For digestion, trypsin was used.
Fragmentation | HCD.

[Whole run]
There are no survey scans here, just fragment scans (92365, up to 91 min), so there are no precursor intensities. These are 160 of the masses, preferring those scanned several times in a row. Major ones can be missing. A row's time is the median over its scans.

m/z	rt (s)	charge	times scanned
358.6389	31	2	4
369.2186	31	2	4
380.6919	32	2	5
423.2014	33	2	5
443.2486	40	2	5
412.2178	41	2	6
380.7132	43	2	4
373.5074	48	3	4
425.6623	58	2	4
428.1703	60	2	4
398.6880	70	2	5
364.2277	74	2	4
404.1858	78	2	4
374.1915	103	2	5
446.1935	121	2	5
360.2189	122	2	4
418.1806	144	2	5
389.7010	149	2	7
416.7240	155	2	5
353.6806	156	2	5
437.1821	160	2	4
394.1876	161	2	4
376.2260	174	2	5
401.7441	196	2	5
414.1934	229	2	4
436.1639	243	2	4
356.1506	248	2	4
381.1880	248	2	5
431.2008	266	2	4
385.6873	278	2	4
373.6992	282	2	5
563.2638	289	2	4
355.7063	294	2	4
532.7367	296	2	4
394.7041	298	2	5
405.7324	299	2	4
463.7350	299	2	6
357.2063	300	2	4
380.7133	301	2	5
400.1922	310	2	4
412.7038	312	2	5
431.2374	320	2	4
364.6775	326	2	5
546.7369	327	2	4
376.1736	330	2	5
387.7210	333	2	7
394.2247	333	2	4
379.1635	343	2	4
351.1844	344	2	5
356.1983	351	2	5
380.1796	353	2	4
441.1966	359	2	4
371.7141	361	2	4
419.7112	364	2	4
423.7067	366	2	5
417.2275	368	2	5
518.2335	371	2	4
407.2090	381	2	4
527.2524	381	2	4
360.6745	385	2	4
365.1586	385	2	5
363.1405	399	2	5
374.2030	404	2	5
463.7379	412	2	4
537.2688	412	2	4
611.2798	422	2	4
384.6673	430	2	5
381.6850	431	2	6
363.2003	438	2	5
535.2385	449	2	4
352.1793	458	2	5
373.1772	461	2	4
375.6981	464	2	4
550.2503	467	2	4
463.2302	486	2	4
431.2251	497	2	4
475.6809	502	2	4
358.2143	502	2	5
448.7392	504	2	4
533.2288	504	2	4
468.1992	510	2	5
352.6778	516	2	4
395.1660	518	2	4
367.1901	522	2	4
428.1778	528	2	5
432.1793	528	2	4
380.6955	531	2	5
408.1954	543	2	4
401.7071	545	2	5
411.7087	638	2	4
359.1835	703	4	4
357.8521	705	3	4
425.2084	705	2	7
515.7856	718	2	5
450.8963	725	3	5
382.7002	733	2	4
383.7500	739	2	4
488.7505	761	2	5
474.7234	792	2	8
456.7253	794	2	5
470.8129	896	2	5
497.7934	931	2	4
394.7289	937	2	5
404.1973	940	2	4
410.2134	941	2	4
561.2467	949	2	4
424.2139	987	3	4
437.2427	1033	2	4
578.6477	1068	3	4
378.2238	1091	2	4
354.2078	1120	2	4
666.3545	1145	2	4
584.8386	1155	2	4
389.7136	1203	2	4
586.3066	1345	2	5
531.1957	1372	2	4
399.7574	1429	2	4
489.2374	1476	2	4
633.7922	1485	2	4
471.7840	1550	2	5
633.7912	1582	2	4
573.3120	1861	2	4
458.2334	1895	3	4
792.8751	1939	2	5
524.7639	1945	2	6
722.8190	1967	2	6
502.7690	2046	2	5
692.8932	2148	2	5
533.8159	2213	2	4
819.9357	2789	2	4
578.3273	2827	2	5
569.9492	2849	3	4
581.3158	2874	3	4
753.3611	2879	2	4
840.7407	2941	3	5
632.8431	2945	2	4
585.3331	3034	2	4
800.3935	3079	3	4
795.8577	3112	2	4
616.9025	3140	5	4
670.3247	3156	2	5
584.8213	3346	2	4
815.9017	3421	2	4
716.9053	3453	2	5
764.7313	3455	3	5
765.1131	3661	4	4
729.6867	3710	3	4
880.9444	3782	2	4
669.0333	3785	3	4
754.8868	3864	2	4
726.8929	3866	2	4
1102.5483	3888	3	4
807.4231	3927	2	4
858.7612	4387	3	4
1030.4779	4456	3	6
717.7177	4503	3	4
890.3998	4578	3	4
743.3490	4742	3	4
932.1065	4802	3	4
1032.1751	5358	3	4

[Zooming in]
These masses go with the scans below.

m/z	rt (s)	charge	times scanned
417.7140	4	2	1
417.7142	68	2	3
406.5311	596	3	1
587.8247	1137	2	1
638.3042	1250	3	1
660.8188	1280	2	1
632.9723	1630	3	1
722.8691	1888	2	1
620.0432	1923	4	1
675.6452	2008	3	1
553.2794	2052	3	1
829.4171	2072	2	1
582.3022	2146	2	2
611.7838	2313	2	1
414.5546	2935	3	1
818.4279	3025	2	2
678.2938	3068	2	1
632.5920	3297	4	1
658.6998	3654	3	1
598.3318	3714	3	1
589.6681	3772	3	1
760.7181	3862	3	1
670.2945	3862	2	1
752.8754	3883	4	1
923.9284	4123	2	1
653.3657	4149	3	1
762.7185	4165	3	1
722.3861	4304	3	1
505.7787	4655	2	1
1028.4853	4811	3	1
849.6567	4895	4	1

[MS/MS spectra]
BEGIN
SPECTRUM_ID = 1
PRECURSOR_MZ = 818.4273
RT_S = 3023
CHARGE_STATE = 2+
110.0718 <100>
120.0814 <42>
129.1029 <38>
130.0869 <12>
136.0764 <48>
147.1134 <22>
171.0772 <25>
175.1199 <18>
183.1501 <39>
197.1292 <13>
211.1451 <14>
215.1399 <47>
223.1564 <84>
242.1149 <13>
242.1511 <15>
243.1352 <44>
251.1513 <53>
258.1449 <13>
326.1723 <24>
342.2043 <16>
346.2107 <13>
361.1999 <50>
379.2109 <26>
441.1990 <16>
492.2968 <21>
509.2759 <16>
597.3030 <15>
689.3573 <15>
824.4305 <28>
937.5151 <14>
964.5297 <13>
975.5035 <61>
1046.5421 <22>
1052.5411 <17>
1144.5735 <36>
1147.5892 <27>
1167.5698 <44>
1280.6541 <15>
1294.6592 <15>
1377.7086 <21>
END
Plausible peptides:
1. HIQIPEVFYYAQK (99%)
Interpreted peaks: {"110.0718": "immonium H", "120.0814": "immonium F", "129.1029": "y1-H2O", "130.0869": "y1-NH3", "136.0764": "immonium Y", "147.1134": "y1", "183.1501": "int(IP-CO)", "211.1451": "int(IP)", "223.1564": "a2", "242.1511": "int(IQ)", "251.1513": "b2", "258.1449": "y2-NH3", "326.1723": "int(PEV)", "346.2107": "y3", "361.1999": "b3-H2O", "379.2109": "b3", "492.2968": "b4", "509.2759": "y4", "964.5297": "b8", "1144.5735": "y9"}

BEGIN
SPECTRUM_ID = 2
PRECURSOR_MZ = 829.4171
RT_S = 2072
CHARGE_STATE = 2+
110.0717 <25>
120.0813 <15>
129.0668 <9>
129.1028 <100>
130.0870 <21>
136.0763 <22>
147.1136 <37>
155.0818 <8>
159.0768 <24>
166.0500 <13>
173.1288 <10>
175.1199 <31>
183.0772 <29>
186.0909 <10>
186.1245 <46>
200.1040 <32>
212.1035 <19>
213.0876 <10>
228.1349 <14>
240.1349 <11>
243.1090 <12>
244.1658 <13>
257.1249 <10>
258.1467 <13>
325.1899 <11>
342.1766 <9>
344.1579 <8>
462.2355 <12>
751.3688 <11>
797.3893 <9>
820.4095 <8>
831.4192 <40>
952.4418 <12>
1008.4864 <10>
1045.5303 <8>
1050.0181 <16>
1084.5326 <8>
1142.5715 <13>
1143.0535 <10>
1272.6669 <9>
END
Plausible peptides:
1. KPGQYSEAFVEQFK (60%)
2. something unlisted (40%)
Interpreted peaks: {"120.0813": "immonium F", "129.1028": "y1-H2O", "130.0870": "y1-NH3", "136.0763": "immonium Y", "147.1136": "y1", "820.4095": "prec-H2O++", "1008.4864": "b9", "1084.5326": "y9"}

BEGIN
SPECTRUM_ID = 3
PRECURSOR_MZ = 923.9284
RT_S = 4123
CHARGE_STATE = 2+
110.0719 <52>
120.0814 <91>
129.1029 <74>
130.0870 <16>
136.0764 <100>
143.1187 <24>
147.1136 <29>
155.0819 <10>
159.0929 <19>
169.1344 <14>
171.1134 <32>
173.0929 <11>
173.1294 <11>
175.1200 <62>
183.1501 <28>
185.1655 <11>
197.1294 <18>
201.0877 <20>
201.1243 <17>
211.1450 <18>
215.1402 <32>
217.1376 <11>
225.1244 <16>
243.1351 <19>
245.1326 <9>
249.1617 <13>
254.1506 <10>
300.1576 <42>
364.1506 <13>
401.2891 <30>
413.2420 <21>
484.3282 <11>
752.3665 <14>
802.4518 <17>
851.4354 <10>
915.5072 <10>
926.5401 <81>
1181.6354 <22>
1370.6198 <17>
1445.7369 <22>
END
Plausible peptides:
1. EAYLSDEEFESVLGMK (90%)
Interpreted peaks: {"120.0814": "immonium F", "129.1029": "y1-H2O", "130.0870": "y1-NH3", "136.0764": "immonium Y", "147.1136": "y1", "173.0929": "a2", "201.0877": "b2", "364.1506": "b3", "1370.6198": "y12"}

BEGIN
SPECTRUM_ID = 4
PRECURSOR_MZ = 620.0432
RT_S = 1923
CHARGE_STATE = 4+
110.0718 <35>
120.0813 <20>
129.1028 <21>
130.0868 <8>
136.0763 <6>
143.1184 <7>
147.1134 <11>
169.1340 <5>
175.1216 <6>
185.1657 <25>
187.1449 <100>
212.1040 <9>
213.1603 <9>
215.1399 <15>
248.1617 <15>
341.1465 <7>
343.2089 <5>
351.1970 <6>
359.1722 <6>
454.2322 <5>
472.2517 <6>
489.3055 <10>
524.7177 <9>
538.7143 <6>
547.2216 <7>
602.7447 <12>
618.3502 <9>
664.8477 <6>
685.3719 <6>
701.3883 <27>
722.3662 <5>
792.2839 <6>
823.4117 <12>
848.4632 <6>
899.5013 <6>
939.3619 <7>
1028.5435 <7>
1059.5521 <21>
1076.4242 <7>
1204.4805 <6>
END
Plausible peptides:
1. TLDTAHHDDFHQPNFPDGAITK (90%)
Interpreted peaks: {"110.0718": "immonium H", "120.0813": "immonium F", "129.1028": "y1-H2O", "130.0868": "y1-NH3", "147.1134": "y1", "187.1449": "a2", "212.1040": "int(PN)", "215.1399": "b2", "248.1617": "y2", "341.1465": "int(PDGA)", "351.1970": "y7++", "359.1722": "int(PNF)", "454.2322": "int(PDGAI)", "489.3055": "y5", "701.3883": "y7", "848.4632": "y8", "1059.5521": "y10"}

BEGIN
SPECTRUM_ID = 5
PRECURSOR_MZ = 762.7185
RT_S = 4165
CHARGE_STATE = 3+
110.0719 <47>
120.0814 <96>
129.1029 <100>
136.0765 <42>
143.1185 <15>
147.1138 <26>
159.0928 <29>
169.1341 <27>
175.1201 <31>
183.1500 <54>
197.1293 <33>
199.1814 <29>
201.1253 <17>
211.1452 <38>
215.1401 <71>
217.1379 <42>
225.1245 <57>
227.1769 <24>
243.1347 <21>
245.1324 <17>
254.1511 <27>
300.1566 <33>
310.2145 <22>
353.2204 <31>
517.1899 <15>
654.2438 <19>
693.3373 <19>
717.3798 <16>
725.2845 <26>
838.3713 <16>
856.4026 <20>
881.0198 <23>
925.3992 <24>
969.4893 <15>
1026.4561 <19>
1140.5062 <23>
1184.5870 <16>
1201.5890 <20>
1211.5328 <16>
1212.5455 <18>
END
Plausible peptides:
1. IMGITGYQDSPAVTLADLEAAK plus a sodium ion in place of a proton (+21.982 Da), site not determined (30%)
2. something unlisted (70%)
Interpreted peaks: {"129.1029": "y1-H2O", "136.0765": "immonium Y", "147.1138": "y1", "201.1253": "y2-NH3", "217.1379": "a2", "245.1324": "b2", "717.3798": "y7"}

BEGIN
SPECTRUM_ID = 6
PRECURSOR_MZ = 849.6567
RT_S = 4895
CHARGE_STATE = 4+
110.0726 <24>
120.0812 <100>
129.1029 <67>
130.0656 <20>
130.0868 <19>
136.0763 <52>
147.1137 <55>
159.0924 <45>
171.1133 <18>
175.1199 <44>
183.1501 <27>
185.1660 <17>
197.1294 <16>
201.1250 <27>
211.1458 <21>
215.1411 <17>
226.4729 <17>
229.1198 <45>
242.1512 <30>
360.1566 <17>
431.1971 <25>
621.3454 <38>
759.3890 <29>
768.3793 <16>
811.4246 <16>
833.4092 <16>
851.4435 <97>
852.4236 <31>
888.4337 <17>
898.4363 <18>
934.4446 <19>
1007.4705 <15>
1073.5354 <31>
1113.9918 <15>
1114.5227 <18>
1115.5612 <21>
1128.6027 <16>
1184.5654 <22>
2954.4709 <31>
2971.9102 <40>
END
Plausible peptides:
1. LQMIETIVELDDEAMEGYLEGKEPDEATVK (60%)
2. something unlisted (40%)
Interpreted peaks: {"129.1029": "y1-H2O", "130.0868": "y1-NH3", "136.0763": "immonium Y", "147.1137": "y1", "201.1250": "y4-NH3++", "242.1512": "b2", "759.3890": "y7", "768.3793": "y14++", "888.4337": "y8", "898.4363": "y16++", "1073.5354": "y10", "1184.5654": "y11-H2O"}

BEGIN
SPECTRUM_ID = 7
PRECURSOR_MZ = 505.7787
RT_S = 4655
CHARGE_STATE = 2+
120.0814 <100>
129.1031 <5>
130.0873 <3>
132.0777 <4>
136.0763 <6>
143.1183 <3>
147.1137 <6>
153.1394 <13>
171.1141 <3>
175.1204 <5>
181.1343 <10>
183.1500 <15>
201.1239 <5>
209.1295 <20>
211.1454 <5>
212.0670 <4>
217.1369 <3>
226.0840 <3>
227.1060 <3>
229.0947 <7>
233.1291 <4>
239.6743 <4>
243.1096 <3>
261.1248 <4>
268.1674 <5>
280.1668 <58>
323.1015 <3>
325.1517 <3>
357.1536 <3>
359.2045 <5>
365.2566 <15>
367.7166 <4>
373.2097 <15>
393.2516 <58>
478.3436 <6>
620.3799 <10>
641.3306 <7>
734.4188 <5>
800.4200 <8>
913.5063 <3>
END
Plausible peptides:
1. PLGLAADPEK (80%)
2. something unlisted (20%)
Interpreted peaks: {"129.1031": "y1-H2O", "130.0873": "y1-NH3", "147.1137": "y1", "183.1500": "a2", "211.1454": "b2", "268.1674": "b3", "373.2097": "y3", "800.4200": "y8", "913.5063": "y9"}

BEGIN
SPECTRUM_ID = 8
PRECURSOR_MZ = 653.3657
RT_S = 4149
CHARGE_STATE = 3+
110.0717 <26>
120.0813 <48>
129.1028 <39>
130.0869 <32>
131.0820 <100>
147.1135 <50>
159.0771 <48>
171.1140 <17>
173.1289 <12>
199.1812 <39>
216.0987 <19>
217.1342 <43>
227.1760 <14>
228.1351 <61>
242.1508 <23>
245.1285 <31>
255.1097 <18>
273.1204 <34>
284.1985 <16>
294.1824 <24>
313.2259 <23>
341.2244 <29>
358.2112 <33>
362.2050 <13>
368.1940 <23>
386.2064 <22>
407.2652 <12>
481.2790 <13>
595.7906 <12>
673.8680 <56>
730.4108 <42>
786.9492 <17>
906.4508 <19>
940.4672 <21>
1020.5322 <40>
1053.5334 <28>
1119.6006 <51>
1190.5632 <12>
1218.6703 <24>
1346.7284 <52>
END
Plausible peptides:
1. SAGGLLIGAVVNMRPDLFK (99%)
Interpreted peaks: {"120.0813": "immonium F", "129.1028": "y1-H2O", "130.0869": "y1-NH3", "131.0820": "a2", "147.1135": "y1", "159.0771": "b2", "171.1140": "int(GL)", "199.1812": "int(LL-CO)", "216.0987": "b3", "227.1760": "int(LL)", "228.1351": "int(GGL)", "242.1508": "int(IGA)", "255.1097": "b4-H2O", "273.1204": "b4", "284.1985": "int(GLL)", "294.1824": "y2", "358.2112": "a5", "368.1940": "b5-H2O", "386.2064": "b5", "407.2652": "y3", "481.2790": "b6-H2O", "673.8680": "y12++", "730.4108": "y13++", "786.9492": "y14++", "1020.5322": "y8", "1119.6006": "y9", "1218.6703": "y10", "1346.7284": "y12"}

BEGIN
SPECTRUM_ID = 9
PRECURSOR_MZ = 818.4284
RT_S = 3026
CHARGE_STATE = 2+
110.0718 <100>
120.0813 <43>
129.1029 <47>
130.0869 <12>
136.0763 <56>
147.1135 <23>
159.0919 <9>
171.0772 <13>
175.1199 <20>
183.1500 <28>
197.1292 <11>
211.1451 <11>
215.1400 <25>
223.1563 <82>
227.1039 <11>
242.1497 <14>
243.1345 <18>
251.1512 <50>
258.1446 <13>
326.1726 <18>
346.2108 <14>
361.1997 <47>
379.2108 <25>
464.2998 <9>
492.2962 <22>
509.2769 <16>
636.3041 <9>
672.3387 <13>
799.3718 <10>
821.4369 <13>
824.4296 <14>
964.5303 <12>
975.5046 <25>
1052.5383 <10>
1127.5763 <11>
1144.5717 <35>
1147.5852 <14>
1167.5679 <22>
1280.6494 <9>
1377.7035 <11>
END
The same precursor as scan 1 and at about the same time. The peaks in common include that scan's b2, b3, b4, b8, y1, y3, y4 and y9.
Plausible peptides:
1. HIQIPEVFYYAQK (99%)
Interpreted peaks: {"110.0718": "immonium H", "120.0813": "immonium F", "129.1029": "y1-H2O", "130.0869": "y1-NH3", "136.0763": "immonium Y", "147.1135": "y1", "183.1500": "int(IP-CO)", "211.1451": "int(IP)", "223.1563": "a2", "227.1039": "int(PE)", "242.1497": "int(IQ)", "251.1512": "b2", "258.1446": "y2-NH3", "326.1726": "int(PEV)", "346.2108": "y3", "361.1997": "b3-H2O", "379.2108": "b3", "464.2998": "a4", "492.2962": "b4", "509.2769": "y4", "636.3041": "int(PEVFY)", "672.3387": "y5", "799.3718": "int(PEVFYY)", "964.5303": "b8", "1144.5717": "y9"}

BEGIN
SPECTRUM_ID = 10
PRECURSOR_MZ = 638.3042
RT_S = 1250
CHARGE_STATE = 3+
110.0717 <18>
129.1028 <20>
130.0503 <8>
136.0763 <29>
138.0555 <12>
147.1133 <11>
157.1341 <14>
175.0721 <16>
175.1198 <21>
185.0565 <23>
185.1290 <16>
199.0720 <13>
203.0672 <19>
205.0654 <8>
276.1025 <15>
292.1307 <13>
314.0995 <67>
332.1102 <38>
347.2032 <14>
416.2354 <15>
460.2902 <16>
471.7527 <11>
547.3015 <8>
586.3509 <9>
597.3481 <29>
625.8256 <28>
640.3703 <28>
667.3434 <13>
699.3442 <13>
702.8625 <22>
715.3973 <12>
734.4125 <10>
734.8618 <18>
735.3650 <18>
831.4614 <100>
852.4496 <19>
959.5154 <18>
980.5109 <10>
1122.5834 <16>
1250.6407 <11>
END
Plausible peptides:
1. DSEIAM(ox)GAYQPHHLATR (99%)
Interpreted peaks: {"110.0717": "immonium H", "136.0763": "immonium Y", "157.1341": "int(IA-CO)", "175.0721": "a2", "175.1198": "y1", "185.0565": "b2-H2O", "185.1290": "int(IA)", "203.0672": "b2", "205.0654": "int(M(ox)G)", "276.1025": "int(AM(ox)G)", "292.1307": "int(YQ)", "314.0995": "b3-H2O", "332.1102": "b3", "347.2032": "y3", "416.2354": "y7++", "460.2902": "y4", "471.7527": "y8-NH3++", "597.3481": "y5", "625.8256": "y11++", "667.3434": "y12-CH4SO++", "699.3442": "y12++", "702.8625": "y13-CH4SO++", "734.4125": "y6", "734.8618": "y13++", "735.3650": "y13++ 13C", "831.4614": "y7", "959.5154": "y8", "1122.5834": "y9", "1250.6407": "y11"}

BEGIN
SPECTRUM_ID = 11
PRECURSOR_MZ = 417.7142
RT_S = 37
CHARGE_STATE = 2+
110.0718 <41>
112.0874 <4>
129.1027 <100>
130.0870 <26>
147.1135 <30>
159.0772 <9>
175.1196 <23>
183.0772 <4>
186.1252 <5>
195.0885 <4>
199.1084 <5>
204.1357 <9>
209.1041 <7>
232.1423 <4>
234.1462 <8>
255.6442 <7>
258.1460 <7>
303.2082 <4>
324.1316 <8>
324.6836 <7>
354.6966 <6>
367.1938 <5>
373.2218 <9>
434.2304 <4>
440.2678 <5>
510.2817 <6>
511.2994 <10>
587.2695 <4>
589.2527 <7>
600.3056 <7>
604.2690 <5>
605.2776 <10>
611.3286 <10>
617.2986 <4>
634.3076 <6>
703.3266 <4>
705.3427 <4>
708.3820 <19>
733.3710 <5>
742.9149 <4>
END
Plausible peptides:
1. DAHAHGVK (99%)
Interpreted peaks: {"110.0718": "immonium H", "129.1027": "y1-H2O", "130.0870": "y1-NH3", "147.1135": "y1", "159.0772": "a2", "303.2082": "y3", "324.1316": "b3", "324.6836": "y6++", "440.2678": "y4", "511.2994": "y5", "589.2527": "b6"}

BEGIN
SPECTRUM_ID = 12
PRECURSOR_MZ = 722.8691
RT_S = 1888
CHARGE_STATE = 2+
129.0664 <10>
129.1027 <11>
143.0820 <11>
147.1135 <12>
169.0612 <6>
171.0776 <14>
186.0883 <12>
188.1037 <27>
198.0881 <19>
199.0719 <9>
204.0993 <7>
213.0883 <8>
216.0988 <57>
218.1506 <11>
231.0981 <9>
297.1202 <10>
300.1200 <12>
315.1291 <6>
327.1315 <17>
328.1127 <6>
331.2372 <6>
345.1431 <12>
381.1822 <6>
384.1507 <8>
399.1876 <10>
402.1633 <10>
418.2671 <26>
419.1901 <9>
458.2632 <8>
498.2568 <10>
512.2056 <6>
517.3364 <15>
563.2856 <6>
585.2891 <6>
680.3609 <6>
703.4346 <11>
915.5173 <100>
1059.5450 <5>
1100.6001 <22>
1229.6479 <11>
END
Plausible peptides:
1. NTEGQPDSVVSLAK (99%)
Interpreted peaks: {"129.1027": "y1-H2O", "147.1135": "y1", "186.0883": "int(GQ)", "188.1037": "a2", "198.0881": "b2-H2O", "199.0719": "b2-NH3", "213.0883": "int(PD)", "216.0988": "b2", "218.1506": "y2", "231.0981": "int(TE)", "297.1202": "int(EGQ-H2O)", "300.1200": "int(PDS)", "315.1291": "int(EGQ)", "327.1315": "b3-H2O", "328.1127": "b3-NH3", "331.2372": "y3", "345.1431": "b3", "384.1507": "b4-H2O", "399.1876": "int(PDSV)", "402.1633": "b4", "418.2671": "y4", "458.2632": "y9++", "498.2568": "int(PDSVV)", "517.3364": "y5", "585.2891": "int(PDSVVS)", "703.4346": "y7", "915.5173": "y9", "1100.6001": "y11", "1229.6479": "y12"}

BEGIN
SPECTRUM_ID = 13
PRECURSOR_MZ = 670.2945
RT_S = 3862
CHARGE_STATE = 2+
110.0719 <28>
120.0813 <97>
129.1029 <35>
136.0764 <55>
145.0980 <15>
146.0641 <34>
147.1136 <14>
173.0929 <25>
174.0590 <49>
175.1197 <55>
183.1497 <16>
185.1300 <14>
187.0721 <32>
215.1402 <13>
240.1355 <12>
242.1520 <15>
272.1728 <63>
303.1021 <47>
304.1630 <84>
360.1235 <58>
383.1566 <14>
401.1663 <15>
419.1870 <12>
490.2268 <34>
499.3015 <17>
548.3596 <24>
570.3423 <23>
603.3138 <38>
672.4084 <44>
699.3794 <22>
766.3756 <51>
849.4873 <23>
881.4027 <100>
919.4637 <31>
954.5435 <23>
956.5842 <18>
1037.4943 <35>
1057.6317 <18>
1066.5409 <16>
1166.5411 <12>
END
Plausible peptides:
1. (ac)-MEGVDYLADER (99%)
Interpreted peaks: {"136.0764": "immonium Y", "146.0641": "a1", "174.0590": "b1", "175.1197": "y1", "185.1300": "int(LA)", "187.0721": "int(EG)", "303.1021": "b2", "304.1630": "y2", "360.1235": "b3", "401.1663": "int(EGVD)", "419.1870": "y3", "490.2268": "y4", "603.3138": "y5", "766.3756": "y6", "881.4027": "y7", "1037.4943": "y9", "1166.5411": "y10"}

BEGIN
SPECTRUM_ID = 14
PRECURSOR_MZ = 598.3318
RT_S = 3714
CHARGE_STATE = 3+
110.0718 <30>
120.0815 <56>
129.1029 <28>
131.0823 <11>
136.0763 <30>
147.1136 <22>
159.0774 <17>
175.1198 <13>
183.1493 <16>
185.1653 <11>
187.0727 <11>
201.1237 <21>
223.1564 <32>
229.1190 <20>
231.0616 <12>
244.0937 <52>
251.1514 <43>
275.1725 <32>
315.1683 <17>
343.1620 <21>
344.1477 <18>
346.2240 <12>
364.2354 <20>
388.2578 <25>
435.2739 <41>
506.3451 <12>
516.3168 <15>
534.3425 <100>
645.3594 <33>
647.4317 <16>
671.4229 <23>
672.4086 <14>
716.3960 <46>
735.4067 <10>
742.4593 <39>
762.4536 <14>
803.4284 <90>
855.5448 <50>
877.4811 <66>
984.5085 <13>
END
Plausible peptides:
1. HILAVLDDLSAEQLGAK (99%)
Interpreted peaks: {"110.0718": "immonium H", "129.1029": "y1-H2O", "131.0823": "int(SA-CO)", "147.1136": "y1", "159.0774": "int(SA)", "201.1237": "y2-NH3", "223.1564": "a2", "229.1190": "int(LD)", "231.0616": "int(DD)", "251.1514": "b2", "275.1725": "y3", "344.1477": "int(LDD)", "346.2240": "b3-H2O", "364.2354": "b3", "388.2578": "y4", "435.2739": "b4", "506.3451": "a5", "516.3168": "y5", "534.3425": "b5", "645.3594": "y6", "647.4317": "b6", "716.3960": "y7", "762.4536": "b7", "803.4284": "y8", "877.4811": "b8"}

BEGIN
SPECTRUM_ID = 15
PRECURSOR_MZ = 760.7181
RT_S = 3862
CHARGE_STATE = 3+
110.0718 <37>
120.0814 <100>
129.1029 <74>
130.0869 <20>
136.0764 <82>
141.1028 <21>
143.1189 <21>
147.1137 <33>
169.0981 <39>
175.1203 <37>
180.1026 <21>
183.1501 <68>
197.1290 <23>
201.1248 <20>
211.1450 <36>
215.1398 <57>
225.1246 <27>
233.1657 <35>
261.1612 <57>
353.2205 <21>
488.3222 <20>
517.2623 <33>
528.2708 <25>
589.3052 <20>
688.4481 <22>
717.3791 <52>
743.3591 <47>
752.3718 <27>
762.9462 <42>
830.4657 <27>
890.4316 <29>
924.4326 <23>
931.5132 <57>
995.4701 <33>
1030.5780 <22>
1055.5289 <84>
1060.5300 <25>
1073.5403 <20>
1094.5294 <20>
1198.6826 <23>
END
Plausible peptides:
1. IM(ox)GITGYQDSPAVTLADLEAAK (90%)
Interpreted peaks: {"129.1029": "y1-H2O", "130.0869": "y1-NH3", "136.0764": "immonium Y", "147.1137": "y1", "197.1290": "b2-CH4SO", "201.1248": "y2-NH3", "589.3052": "b6", "717.3791": "y7", "752.3718": "b7", "830.4657": "y8", "931.5132": "y9", "995.4701": "b9", "1030.5780": "y10", "1198.6826": "y12"}

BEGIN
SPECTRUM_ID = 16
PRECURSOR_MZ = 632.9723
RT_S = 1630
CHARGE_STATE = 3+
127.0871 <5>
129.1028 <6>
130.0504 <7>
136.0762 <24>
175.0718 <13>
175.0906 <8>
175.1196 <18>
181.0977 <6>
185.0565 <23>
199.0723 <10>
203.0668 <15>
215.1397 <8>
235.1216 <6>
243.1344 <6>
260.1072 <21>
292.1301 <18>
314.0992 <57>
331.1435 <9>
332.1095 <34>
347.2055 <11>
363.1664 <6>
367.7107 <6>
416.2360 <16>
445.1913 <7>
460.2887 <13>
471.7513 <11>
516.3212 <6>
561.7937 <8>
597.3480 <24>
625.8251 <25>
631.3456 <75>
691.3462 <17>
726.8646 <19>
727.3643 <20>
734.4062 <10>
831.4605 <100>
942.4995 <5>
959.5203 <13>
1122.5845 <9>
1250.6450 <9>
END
Compared with scan 10, the neutral mass is about 16.00 Da lighter. Shared peaks include that scan's y5, y6, y7, y7++, y8, y9, y11 and y11++. Moved by the same mass, divided by the ion's charge: scan 10's y12++ to 691.3462, y13++ to 726.8646.
Plausible peptides:
1. DSEIAMGAYQPHHLATR (99%)
Interpreted peaks: {"136.0762": "immonium Y", "175.0718": "a2", "175.1196": "y1", "185.0565": "b2-H2O", "203.0668": "b2", "215.1397": "int(EI-CO)", "235.1216": "int(PH)", "243.1344": "int(EI)", "260.1072": "int(AMG)", "292.1301": "int(YQ)", "314.0992": "b3-H2O", "331.1435": "int(AMGA)", "332.1095": "b3", "347.2055": "y3", "363.1664": "int(AYQ)", "367.7107": "y6++", "416.2360": "y7++", "445.1913": "b4", "460.2887": "y4", "471.7513": "y8-NH3++", "561.7937": "y9++", "597.3480": "y5", "625.8251": "y11++", "691.3462": "y12++", "726.8646": "y13++", "727.3643": "y13++ 13C", "734.4062": "y6", "831.4605": "y7", "942.4995": "y8-NH3", "959.5203": "y8", "1122.5845": "y9", "1250.6450": "y11"}

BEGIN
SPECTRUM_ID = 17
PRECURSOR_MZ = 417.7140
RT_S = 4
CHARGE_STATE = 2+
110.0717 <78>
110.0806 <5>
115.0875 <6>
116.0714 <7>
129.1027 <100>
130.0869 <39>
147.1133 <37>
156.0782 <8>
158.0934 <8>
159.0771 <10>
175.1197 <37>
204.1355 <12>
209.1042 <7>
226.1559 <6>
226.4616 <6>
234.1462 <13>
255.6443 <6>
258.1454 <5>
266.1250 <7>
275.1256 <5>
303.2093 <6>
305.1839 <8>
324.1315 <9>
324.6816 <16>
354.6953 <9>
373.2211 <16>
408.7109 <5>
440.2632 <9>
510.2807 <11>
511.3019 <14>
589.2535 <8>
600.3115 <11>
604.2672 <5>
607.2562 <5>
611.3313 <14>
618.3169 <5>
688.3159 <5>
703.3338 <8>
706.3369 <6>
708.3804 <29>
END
Same precursor as scan 11. The peaks in common include scan 11's b3, b6, y1, y4, y5 and y6++.
Plausible peptides:
1. DAHAHGVK (99%)
Interpreted peaks: {"110.0717": "immonium H", "129.1027": "y1-H2O", "130.0869": "y1-NH3", "147.1133": "y1", "159.0771": "a2", "266.1250": "int(AHG)", "324.1315": "b3", "324.6816": "y6++", "408.7109": "prec-H2O++", "440.2632": "y4", "511.3019": "y5", "589.2535": "b6", "688.3159": "b7"}

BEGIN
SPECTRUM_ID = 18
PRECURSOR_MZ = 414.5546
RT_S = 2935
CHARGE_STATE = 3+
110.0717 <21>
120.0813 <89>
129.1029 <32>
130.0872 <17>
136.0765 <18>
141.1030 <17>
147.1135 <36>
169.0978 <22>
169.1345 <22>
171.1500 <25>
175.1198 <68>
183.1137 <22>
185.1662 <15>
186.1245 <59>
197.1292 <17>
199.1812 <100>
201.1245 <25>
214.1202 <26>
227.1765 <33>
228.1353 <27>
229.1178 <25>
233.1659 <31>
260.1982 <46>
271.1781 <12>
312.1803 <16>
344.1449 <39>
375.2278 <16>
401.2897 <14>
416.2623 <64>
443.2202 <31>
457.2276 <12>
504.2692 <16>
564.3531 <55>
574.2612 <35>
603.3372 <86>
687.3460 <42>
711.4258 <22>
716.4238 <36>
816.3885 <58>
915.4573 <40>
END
Plausible peptides:
1. INVVELMMHR (99%)
Interpreted peaks: {"110.0717": "immonium H", "175.1198": "y1", "228.1353": "b2", "312.1803": "y2", "443.2202": "y3", "574.2612": "y4", "687.3460": "y5", "816.3885": "y6", "915.4573": "y7"}

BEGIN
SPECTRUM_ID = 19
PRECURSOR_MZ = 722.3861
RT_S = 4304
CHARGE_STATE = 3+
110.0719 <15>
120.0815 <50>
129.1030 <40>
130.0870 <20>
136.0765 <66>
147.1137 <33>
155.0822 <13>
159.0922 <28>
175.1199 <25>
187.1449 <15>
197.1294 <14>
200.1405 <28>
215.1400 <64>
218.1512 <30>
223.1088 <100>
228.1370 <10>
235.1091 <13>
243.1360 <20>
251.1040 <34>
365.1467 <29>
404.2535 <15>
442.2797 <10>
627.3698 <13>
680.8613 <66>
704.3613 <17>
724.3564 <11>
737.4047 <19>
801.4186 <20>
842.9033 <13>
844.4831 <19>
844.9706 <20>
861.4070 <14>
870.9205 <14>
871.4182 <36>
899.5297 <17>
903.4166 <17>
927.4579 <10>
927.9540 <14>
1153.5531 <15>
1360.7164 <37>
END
Plausible peptides:
1. SYNITLLPGDGIGPEVISVAK with a sodium ion in place of a proton (+21.982 Da); the site is not settled (40%)
2. something unlisted (60%)
Interpreted peaks: {"129.1030": "y1-H2O", "130.0870": "y1-NH3", "136.0765": "immonium Y", "147.1137": "y1", "155.0822": "int(PG)", "187.1449": "int(IT-CO)", "197.1294": "int(IT-H2O)", "200.1405": "y2-H2O", "215.1400": "int(IT)", "218.1512": "y2", "223.1088": "a2", "228.1370": "int(NI)", "251.1040": "b2", "365.1467": "b3", "404.2535": "y4", "680.8613": "y14++", "737.4047": "y15++", "899.5297": "y9", "1153.5531": "b11", "1360.7164": "y14"}

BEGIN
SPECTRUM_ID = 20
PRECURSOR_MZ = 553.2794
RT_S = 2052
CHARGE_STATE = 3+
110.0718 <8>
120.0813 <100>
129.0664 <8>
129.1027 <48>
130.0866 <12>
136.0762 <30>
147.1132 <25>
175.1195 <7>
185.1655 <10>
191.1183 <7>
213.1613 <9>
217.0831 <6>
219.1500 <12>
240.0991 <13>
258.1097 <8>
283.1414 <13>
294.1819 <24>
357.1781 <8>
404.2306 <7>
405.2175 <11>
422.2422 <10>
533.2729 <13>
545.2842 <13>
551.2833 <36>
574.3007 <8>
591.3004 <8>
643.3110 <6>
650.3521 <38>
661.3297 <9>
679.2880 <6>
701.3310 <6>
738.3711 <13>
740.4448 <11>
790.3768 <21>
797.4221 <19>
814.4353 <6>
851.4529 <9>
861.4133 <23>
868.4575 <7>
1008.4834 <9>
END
Plausible peptides:
1. KPGQYSEAFVEQFK (99%)
Interpreted peaks: {"120.0813": "immonium F", "129.1027": "y1-H2O", "130.0866": "y1-NH3", "136.0762": "immonium Y", "147.1132": "y1", "217.0831": "int(SE)", "240.0991": "int(EQ-H2O)", "258.1097": "int(EQ)", "283.1414": "int(PGQ)", "294.1819": "y2", "357.1781": "int(VEQ)", "404.2306": "y3-H2O", "405.2175": "y3-NH3", "422.2422": "y3", "533.2729": "y4-H2O", "551.2833": "y4", "574.3007": "b5", "650.3521": "y5", "661.3297": "b6", "790.3768": "b7", "797.4221": "y6", "861.4133": "b8", "868.4575": "y7", "1008.4834": "b9"}

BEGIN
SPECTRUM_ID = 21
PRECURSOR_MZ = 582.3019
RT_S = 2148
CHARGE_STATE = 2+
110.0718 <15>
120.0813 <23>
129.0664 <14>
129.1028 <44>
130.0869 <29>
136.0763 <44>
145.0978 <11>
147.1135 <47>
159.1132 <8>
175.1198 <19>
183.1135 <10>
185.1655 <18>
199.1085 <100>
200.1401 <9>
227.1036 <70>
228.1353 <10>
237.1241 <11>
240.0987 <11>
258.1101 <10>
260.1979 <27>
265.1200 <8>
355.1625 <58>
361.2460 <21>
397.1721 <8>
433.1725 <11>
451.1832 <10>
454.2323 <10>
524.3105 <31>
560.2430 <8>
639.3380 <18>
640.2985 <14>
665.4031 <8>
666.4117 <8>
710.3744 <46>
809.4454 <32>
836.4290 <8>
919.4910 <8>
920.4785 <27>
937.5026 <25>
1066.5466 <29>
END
Plausible peptides:
1. PEQVADYTLK (99%)
Interpreted peaks: {"129.1028": "y1-H2O", "130.0869": "y1-NH3", "136.0763": "immonium Y", "147.1135": "y1", "199.1085": "a2", "200.1401": "int(QV-CO)", "227.1036": "b2", "228.1353": "int(QV)", "237.1241": "int(YT-CO)", "240.0987": "int(EQ-H2O)", "258.1101": "int(EQ)", "260.1979": "y2", "265.1200": "int(YT)", "355.1625": "b3", "361.2460": "y3", "451.1832": "int(ADYT)", "454.2323": "b4", "524.3105": "y4", "639.3380": "y5", "640.2985": "b6", "710.3744": "y6", "809.4454": "y7", "919.4910": "y8-H2O", "920.4785": "y8-NH3", "937.5026": "y8", "1066.5466": "y9"}

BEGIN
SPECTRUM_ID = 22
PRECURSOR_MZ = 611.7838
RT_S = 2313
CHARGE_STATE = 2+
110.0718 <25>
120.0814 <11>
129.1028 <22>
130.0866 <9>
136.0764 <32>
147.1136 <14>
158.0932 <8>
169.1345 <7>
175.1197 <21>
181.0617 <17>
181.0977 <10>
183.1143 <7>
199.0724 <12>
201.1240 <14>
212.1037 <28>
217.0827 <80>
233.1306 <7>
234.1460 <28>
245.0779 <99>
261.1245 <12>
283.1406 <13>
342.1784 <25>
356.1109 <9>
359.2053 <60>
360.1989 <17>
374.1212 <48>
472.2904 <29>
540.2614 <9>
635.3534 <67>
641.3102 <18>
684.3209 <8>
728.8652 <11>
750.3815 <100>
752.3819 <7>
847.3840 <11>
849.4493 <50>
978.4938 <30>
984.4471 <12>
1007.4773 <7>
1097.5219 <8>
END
Plausible peptides:
1. DEEVDYLPSR (99%)
Interpreted peaks: {"136.0764": "immonium Y", "158.0932": "y1-NH3", "175.1197": "y1", "217.0827": "a2", "245.0779": "b2", "342.1784": "y3-NH3", "356.1109": "b3-H2O", "359.2053": "y3", "374.1212": "b3", "472.2904": "y4", "635.3534": "y5", "750.3815": "y6", "849.4493": "y7", "978.4938": "y8"}

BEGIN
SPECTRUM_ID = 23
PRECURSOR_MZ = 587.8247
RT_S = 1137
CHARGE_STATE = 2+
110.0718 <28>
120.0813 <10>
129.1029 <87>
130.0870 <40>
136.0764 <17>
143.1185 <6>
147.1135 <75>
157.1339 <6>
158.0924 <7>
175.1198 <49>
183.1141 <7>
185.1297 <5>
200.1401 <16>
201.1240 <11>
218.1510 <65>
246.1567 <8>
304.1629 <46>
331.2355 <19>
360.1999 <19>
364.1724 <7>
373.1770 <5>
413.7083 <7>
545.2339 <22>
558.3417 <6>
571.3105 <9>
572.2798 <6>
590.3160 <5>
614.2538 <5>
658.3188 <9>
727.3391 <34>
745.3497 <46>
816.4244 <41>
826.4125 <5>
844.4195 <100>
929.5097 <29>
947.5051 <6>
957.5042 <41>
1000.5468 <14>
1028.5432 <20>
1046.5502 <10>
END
Plausible peptides:
1. ARDSDISVIAK (99%)
Interpreted peaks: {"129.1029": "y1-H2O", "130.0870": "y1-NH3", "147.1135": "y1", "157.1339": "int(IA-CO)", "185.1297": "int(IA)", "200.1401": "y2-H2O", "201.1240": "y2-NH3", "218.1510": "y2", "331.2355": "y3", "364.1724": "b7-H2O++", "373.1770": "b7++", "413.7083": "b8-H2O++", "545.2339": "b5", "658.3188": "b6", "727.3391": "b7-H2O", "745.3497": "b7", "816.4244": "a8", "826.4125": "b8-H2O", "844.4195": "b8", "929.5097": "a9", "947.5051": "y9", "957.5042": "b9", "1000.5468": "a10", "1028.5432": "b10"}

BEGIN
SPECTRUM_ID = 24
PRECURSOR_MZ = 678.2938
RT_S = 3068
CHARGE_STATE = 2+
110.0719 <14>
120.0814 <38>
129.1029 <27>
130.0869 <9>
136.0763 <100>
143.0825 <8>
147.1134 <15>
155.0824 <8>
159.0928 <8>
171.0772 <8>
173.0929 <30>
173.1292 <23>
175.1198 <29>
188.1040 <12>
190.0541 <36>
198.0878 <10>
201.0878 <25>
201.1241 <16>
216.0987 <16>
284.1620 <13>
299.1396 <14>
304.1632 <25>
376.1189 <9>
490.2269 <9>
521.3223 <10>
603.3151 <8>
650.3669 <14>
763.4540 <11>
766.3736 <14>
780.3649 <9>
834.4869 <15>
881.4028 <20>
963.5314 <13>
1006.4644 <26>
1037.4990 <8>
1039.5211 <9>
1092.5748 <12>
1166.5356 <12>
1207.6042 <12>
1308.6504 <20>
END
Compared with scan 13, the neutral mass is about 16.00 Da heavier. The peaks in common include scan 13's y1, y2, y4, y5, y6, y7, y9 and y10. Moved by the same mass: that scan's b1 to 190.0541, b3 to 376.1189.
Plausible peptides:
1. (ac)-M(ox)EGVDYLADER (99%)
Interpreted peaks: {"136.0763": "immonium Y", "175.1198": "y1", "190.0541": "b1", "304.1632": "y2", "376.1189": "b3", "490.2269": "y4", "603.3151": "y5", "766.3736": "y6", "881.4028": "y7", "1037.4990": "y9", "1166.5356": "y10"}
Likely co-fragmented peptide: AEYYSITDEEALEAFKR, charge 3, m/z 678.99; its peaks: b2 201.0878, y4 521.3223, y5 650.3669, y6 763.4540, y7 834.4869, y8 963.5314, y9 1092.5748, y10 1207.6042, y11 1308.6504

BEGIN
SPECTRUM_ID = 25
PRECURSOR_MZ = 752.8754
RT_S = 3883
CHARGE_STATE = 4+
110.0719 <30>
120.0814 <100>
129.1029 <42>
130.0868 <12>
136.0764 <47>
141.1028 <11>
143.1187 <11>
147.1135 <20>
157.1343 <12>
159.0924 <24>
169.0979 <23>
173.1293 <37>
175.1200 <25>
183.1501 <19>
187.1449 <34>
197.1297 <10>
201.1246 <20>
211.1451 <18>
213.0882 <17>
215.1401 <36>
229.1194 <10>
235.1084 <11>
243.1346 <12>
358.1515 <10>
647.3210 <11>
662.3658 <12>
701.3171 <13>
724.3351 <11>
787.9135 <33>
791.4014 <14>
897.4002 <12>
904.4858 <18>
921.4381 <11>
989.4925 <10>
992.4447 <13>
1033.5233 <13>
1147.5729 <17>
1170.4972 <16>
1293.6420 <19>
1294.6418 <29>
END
Plausible peptides:
1. SLPDLPYDYGALEPAISGDIMQLHHQK (60%)
2. something unlisted (40%)
Interpreted peaks: {"110.0719": "immonium H", "129.1029": "y1-H2O", "130.0868": "y1-NH3", "136.0764": "immonium Y", "147.1135": "y1", "173.1293": "a2", "201.1246": "b2", "647.3210": "y11++", "701.3171": "int(PDLPYD)", "787.9135": "y14++", "1293.6420": "y11", "1294.6418": "y11 13C"}

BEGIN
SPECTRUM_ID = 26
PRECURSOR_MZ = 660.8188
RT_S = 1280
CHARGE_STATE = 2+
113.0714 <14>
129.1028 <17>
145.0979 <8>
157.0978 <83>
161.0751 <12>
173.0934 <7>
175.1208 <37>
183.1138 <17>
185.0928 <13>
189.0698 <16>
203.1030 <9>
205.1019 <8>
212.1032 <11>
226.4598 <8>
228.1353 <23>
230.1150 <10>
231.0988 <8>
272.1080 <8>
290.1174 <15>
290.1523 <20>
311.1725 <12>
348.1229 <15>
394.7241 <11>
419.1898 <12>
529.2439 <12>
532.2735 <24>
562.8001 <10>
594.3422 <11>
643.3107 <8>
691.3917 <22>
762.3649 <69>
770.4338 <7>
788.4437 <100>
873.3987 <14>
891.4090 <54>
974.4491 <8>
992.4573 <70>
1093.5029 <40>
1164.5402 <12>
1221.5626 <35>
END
Plausible peptides:
1. VGATTETELEDR (99%)
Interpreted peaks: {"129.1028": "a2", "145.0979": "int(AT-CO)", "157.0978": "b2", "173.0934": "int(AT)", "175.1208": "y1", "185.0928": "int(TT-H2O)", "203.1030": "int(TT)", "212.1032": "int(GAT-H2O)", "228.1353": "b3", "230.1150": "int(GAT)", "231.0988": "int(TE)", "311.1725": "b4-H2O", "419.1898": "y3", "532.2735": "y4", "643.3107": "y5-H2O", "762.3649": "y6", "873.3987": "y7-H2O", "891.4090": "y7", "974.4491": "y8-H2O", "992.4573": "y8", "1093.5029": "y9", "1164.5402": "y10", "1221.5626": "y11"}

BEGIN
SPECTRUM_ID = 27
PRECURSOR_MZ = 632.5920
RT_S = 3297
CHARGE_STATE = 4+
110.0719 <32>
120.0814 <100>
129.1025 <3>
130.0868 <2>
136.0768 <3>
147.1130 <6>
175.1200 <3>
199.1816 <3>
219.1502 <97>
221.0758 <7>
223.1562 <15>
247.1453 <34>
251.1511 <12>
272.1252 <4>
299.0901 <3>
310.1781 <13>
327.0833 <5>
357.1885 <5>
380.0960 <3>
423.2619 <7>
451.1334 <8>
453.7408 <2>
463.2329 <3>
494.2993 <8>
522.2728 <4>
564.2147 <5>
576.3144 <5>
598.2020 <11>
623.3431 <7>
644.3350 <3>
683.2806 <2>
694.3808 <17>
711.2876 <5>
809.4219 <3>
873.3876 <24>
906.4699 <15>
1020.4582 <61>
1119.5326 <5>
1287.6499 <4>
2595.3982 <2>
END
Plausible peptides:
1. HIPDLHVLITTPFHPAYVTAER (90%)
Interpreted peaks: {"110.0719": "immonium H", "120.0814": "immonium F", "136.0768": "immonium Y", "175.1200": "y1", "223.1562": "a2", "251.1511": "b2", "357.1885": "b6++", "453.7408": "y8++", "463.2329": "b4", "522.2728": "y9++", "576.3144": "b5", "644.3350": "y11++", "809.4219": "y7", "906.4699": "y8", "1287.6499": "y11"}

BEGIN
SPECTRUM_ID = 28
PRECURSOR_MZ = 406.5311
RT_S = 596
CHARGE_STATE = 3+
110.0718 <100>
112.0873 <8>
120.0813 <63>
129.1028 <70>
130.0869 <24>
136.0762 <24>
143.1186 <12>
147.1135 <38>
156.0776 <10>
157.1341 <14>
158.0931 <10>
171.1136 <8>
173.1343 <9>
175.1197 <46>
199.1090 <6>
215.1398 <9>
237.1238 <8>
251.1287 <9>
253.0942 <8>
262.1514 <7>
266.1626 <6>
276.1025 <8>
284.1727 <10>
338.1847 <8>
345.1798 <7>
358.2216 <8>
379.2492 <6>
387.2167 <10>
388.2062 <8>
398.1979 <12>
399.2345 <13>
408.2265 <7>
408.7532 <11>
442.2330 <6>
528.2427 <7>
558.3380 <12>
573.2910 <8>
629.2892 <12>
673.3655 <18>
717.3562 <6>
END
Plausible peptides:
1. KDTPFTDEHK (99%)
Interpreted peaks: {"110.0718": "immonium H", "120.0813": "immonium F", "129.1028": "y1-H2O", "130.0869": "y1-NH3", "147.1135": "y1", "171.1136": "int(TP-CO)", "199.1090": "int(TP)", "266.1626": "y2-H2O", "284.1727": "y2", "345.1798": "b3", "442.2330": "b4", "528.2427": "y4", "629.2892": "y5"}

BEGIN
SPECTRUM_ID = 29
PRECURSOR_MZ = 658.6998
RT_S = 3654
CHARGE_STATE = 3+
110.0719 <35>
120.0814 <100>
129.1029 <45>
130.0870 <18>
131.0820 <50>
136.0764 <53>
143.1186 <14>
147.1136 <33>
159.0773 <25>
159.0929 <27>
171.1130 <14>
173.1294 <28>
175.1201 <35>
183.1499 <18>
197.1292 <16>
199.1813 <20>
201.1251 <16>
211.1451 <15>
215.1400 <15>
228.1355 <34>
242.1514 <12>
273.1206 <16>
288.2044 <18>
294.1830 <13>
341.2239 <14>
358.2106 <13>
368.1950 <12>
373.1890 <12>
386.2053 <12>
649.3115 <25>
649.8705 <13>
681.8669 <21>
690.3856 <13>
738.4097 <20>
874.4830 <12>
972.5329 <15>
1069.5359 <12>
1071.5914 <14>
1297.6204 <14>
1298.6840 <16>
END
Against scan 8, this peptide measures about 16.00 Da heavier. Shared peaks include scan 8's b2, b4, b5, y1 and y2. Moved by the same mass, divided by the ion's charge: scan 8's y12++ to 681.8669, y13++ to 738.4097.
Plausible peptides:
1. SAGGLLIGAVVNM(ox)RPDLFK (90%)
Interpreted peaks: {"120.0814": "immonium F", "129.1029": "y1-H2O", "130.0870": "y1-NH3", "131.0820": "a2", "147.1136": "y1", "159.0773": "b2", "228.1355": "int(GGL)", "242.1514": "int(IGA)", "273.1206": "b4", "294.1830": "y2", "358.2106": "a5", "368.1950": "b5-H2O", "386.2053": "b5", "649.8705": "y12-CH4SO++", "681.8669": "y12++", "738.4097": "y13++", "972.5329": "y8-CH4SO"}

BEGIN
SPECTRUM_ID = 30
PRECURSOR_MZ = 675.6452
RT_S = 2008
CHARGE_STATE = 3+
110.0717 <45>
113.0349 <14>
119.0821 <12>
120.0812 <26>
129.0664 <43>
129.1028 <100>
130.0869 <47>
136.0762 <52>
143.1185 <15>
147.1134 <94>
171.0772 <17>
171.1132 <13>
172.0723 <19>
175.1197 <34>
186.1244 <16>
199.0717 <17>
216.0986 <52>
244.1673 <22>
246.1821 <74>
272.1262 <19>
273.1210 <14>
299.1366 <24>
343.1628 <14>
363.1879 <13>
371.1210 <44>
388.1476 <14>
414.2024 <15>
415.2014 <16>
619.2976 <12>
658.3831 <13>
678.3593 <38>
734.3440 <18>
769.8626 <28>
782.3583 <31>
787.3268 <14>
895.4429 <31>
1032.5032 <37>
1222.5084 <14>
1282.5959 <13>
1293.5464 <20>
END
Plausible peptides:
1. TNGDVAANSYHLYEEDVK (99%)
Interpreted peaks: {"110.0717": "immonium H", "129.1028": "y1-H2O", "130.0869": "y1-NH3", "136.0762": "immonium Y", "143.1185": "int(VA-CO)", "147.1134": "y1", "171.1132": "int(VA)", "172.0723": "int(NG)", "199.0717": "b2-NH3", "216.0986": "b2", "246.1821": "y2", "272.1262": "int(GDV)", "273.1210": "b3", "343.1628": "int(GDVA)", "371.1210": "b4-NH3", "388.1476": "b4", "619.2976": "y5", "734.3440": "y12++", "769.8626": "y13++", "782.3583": "y6", "895.4429": "y7", "1032.5032": "y8", "1282.5959": "y10"}

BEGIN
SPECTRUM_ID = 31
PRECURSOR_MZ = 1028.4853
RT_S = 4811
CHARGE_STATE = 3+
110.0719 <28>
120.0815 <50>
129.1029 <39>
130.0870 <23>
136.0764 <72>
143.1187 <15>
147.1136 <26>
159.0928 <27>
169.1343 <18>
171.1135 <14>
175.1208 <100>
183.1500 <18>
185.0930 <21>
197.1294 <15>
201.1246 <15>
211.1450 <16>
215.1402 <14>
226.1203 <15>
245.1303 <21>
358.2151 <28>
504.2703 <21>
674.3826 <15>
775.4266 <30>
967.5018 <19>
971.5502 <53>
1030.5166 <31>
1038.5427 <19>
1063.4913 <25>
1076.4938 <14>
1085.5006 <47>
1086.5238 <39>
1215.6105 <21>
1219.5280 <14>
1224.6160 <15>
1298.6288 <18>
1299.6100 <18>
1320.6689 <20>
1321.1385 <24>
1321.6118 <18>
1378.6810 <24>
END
Plausible peptides:
1. QTPDWYNEQGIEMLYEDPVTGIDIEK (90%)
Interpreted peaks: {"129.1029": "y1-H2O", "130.0870": "y1-NH3", "136.0764": "immonium Y", "147.1136": "y1", "159.0928": "immonium W", "504.2703": "y4", "674.3826": "y6", "775.4266": "y7", "971.5502": "y9", "1215.6105": "y11", "1219.5280": "b10", "1321.6118": "y22++", "1378.6810": "y12"}

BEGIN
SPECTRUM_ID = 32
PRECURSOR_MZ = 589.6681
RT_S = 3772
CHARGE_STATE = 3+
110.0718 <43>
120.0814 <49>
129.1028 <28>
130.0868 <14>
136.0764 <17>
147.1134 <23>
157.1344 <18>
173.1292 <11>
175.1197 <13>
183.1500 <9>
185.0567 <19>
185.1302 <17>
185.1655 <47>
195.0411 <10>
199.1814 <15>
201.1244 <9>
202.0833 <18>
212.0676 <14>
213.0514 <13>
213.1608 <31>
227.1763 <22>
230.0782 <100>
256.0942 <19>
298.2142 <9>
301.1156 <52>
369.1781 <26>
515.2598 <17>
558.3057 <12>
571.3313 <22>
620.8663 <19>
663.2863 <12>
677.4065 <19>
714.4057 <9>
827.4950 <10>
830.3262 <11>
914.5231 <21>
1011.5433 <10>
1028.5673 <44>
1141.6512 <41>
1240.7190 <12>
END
Plausible peptides:
1. DNALLVLNSLRPWQK (99%)
Interpreted peaks: {"129.1028": "y1-H2O", "130.0868": "y1-NH3", "147.1134": "y1", "157.1344": "int(AL-CO)", "173.1292": "int(SL-CO)", "185.1302": "int(AL)", "185.1655": "int(LV-CO)", "199.1814": "int(LL-CO)", "201.1244": "int(SL)", "202.0833": "a2", "212.0676": "b2-H2O", "213.0514": "b2-NH3", "213.1608": "int(LV)", "227.1763": "int(LL)", "230.0782": "b2", "298.2142": "int(ALL)", "301.1156": "b3", "558.3057": "y4", "571.3313": "y9++", "620.8663": "y10++", "677.4065": "y11++", "714.4057": "y5", "827.4950": "y6", "914.5231": "y7", "1011.5433": "y8-NH3", "1028.5673": "y8", "1141.6512": "y9", "1240.7190": "y10"}

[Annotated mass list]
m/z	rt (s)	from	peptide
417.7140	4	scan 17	DAHAHGVK
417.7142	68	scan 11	DAHAHGVK
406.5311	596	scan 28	KDTPFTDEHK
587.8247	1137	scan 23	ARDSDISVIAK
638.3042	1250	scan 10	DSEIAM(ox)GAYQPHHLATR
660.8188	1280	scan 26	VGATTETELEDR
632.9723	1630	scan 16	DSEIAMGAYQPHHLATR
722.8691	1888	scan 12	NTEGQPDSVVSLAK
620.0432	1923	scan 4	TLDTAHHDDFHQPNFPDGAITK
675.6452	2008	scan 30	TNGDVAANSYHLYEEDVK
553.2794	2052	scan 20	KPGQYSEAFVEQFK
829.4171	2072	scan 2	KPGQYSEAFVEQFK (uncertain)
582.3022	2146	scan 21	PEQVADYTLK
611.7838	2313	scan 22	DEEVDYLPSR
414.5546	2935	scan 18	INVVELMMHR
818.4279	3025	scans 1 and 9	HIQIPEVFYYAQK
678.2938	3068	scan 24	(ac)-M(ox)EGVDYLADER
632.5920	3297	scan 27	HIPDLHVLITTPFHPAYVTAER
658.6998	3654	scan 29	SAGGLLIGAVVNM(ox)RPDLFK
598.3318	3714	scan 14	HILAVLDDLSAEQLGAK
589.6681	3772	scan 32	DNALLVLNSLRPWQK
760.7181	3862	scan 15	IM(ox)GITGYQDSPAVTLADLEAAK
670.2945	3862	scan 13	(ac)-MEGVDYLADER
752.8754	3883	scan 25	SLPDLPYDYGALEPAISGDIMQLHHQK (uncertain)
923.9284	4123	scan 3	EAYLSDEEFESVLGMK
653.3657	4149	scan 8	SAGGLLIGAVVNMRPDLFK
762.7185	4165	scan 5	IMGITGYQDSPAVTLADLEAAK + a sodium ion in place of a proton (+21.982 Da) (site open) (only a guess)
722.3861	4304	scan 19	SYNITLLPGDGIGPEVISVAK, carrying a sodium ion in place of a proton (+21.982 Da) at an undetermined site (only a guess)
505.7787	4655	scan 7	PLGLAADPEK (uncertain)
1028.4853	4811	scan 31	QTPDWYNEQGIEMLYEDPVTGIDIEK
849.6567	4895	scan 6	LQMIETIVELDDEAMEGYLEGKEPDEATVK (uncertain)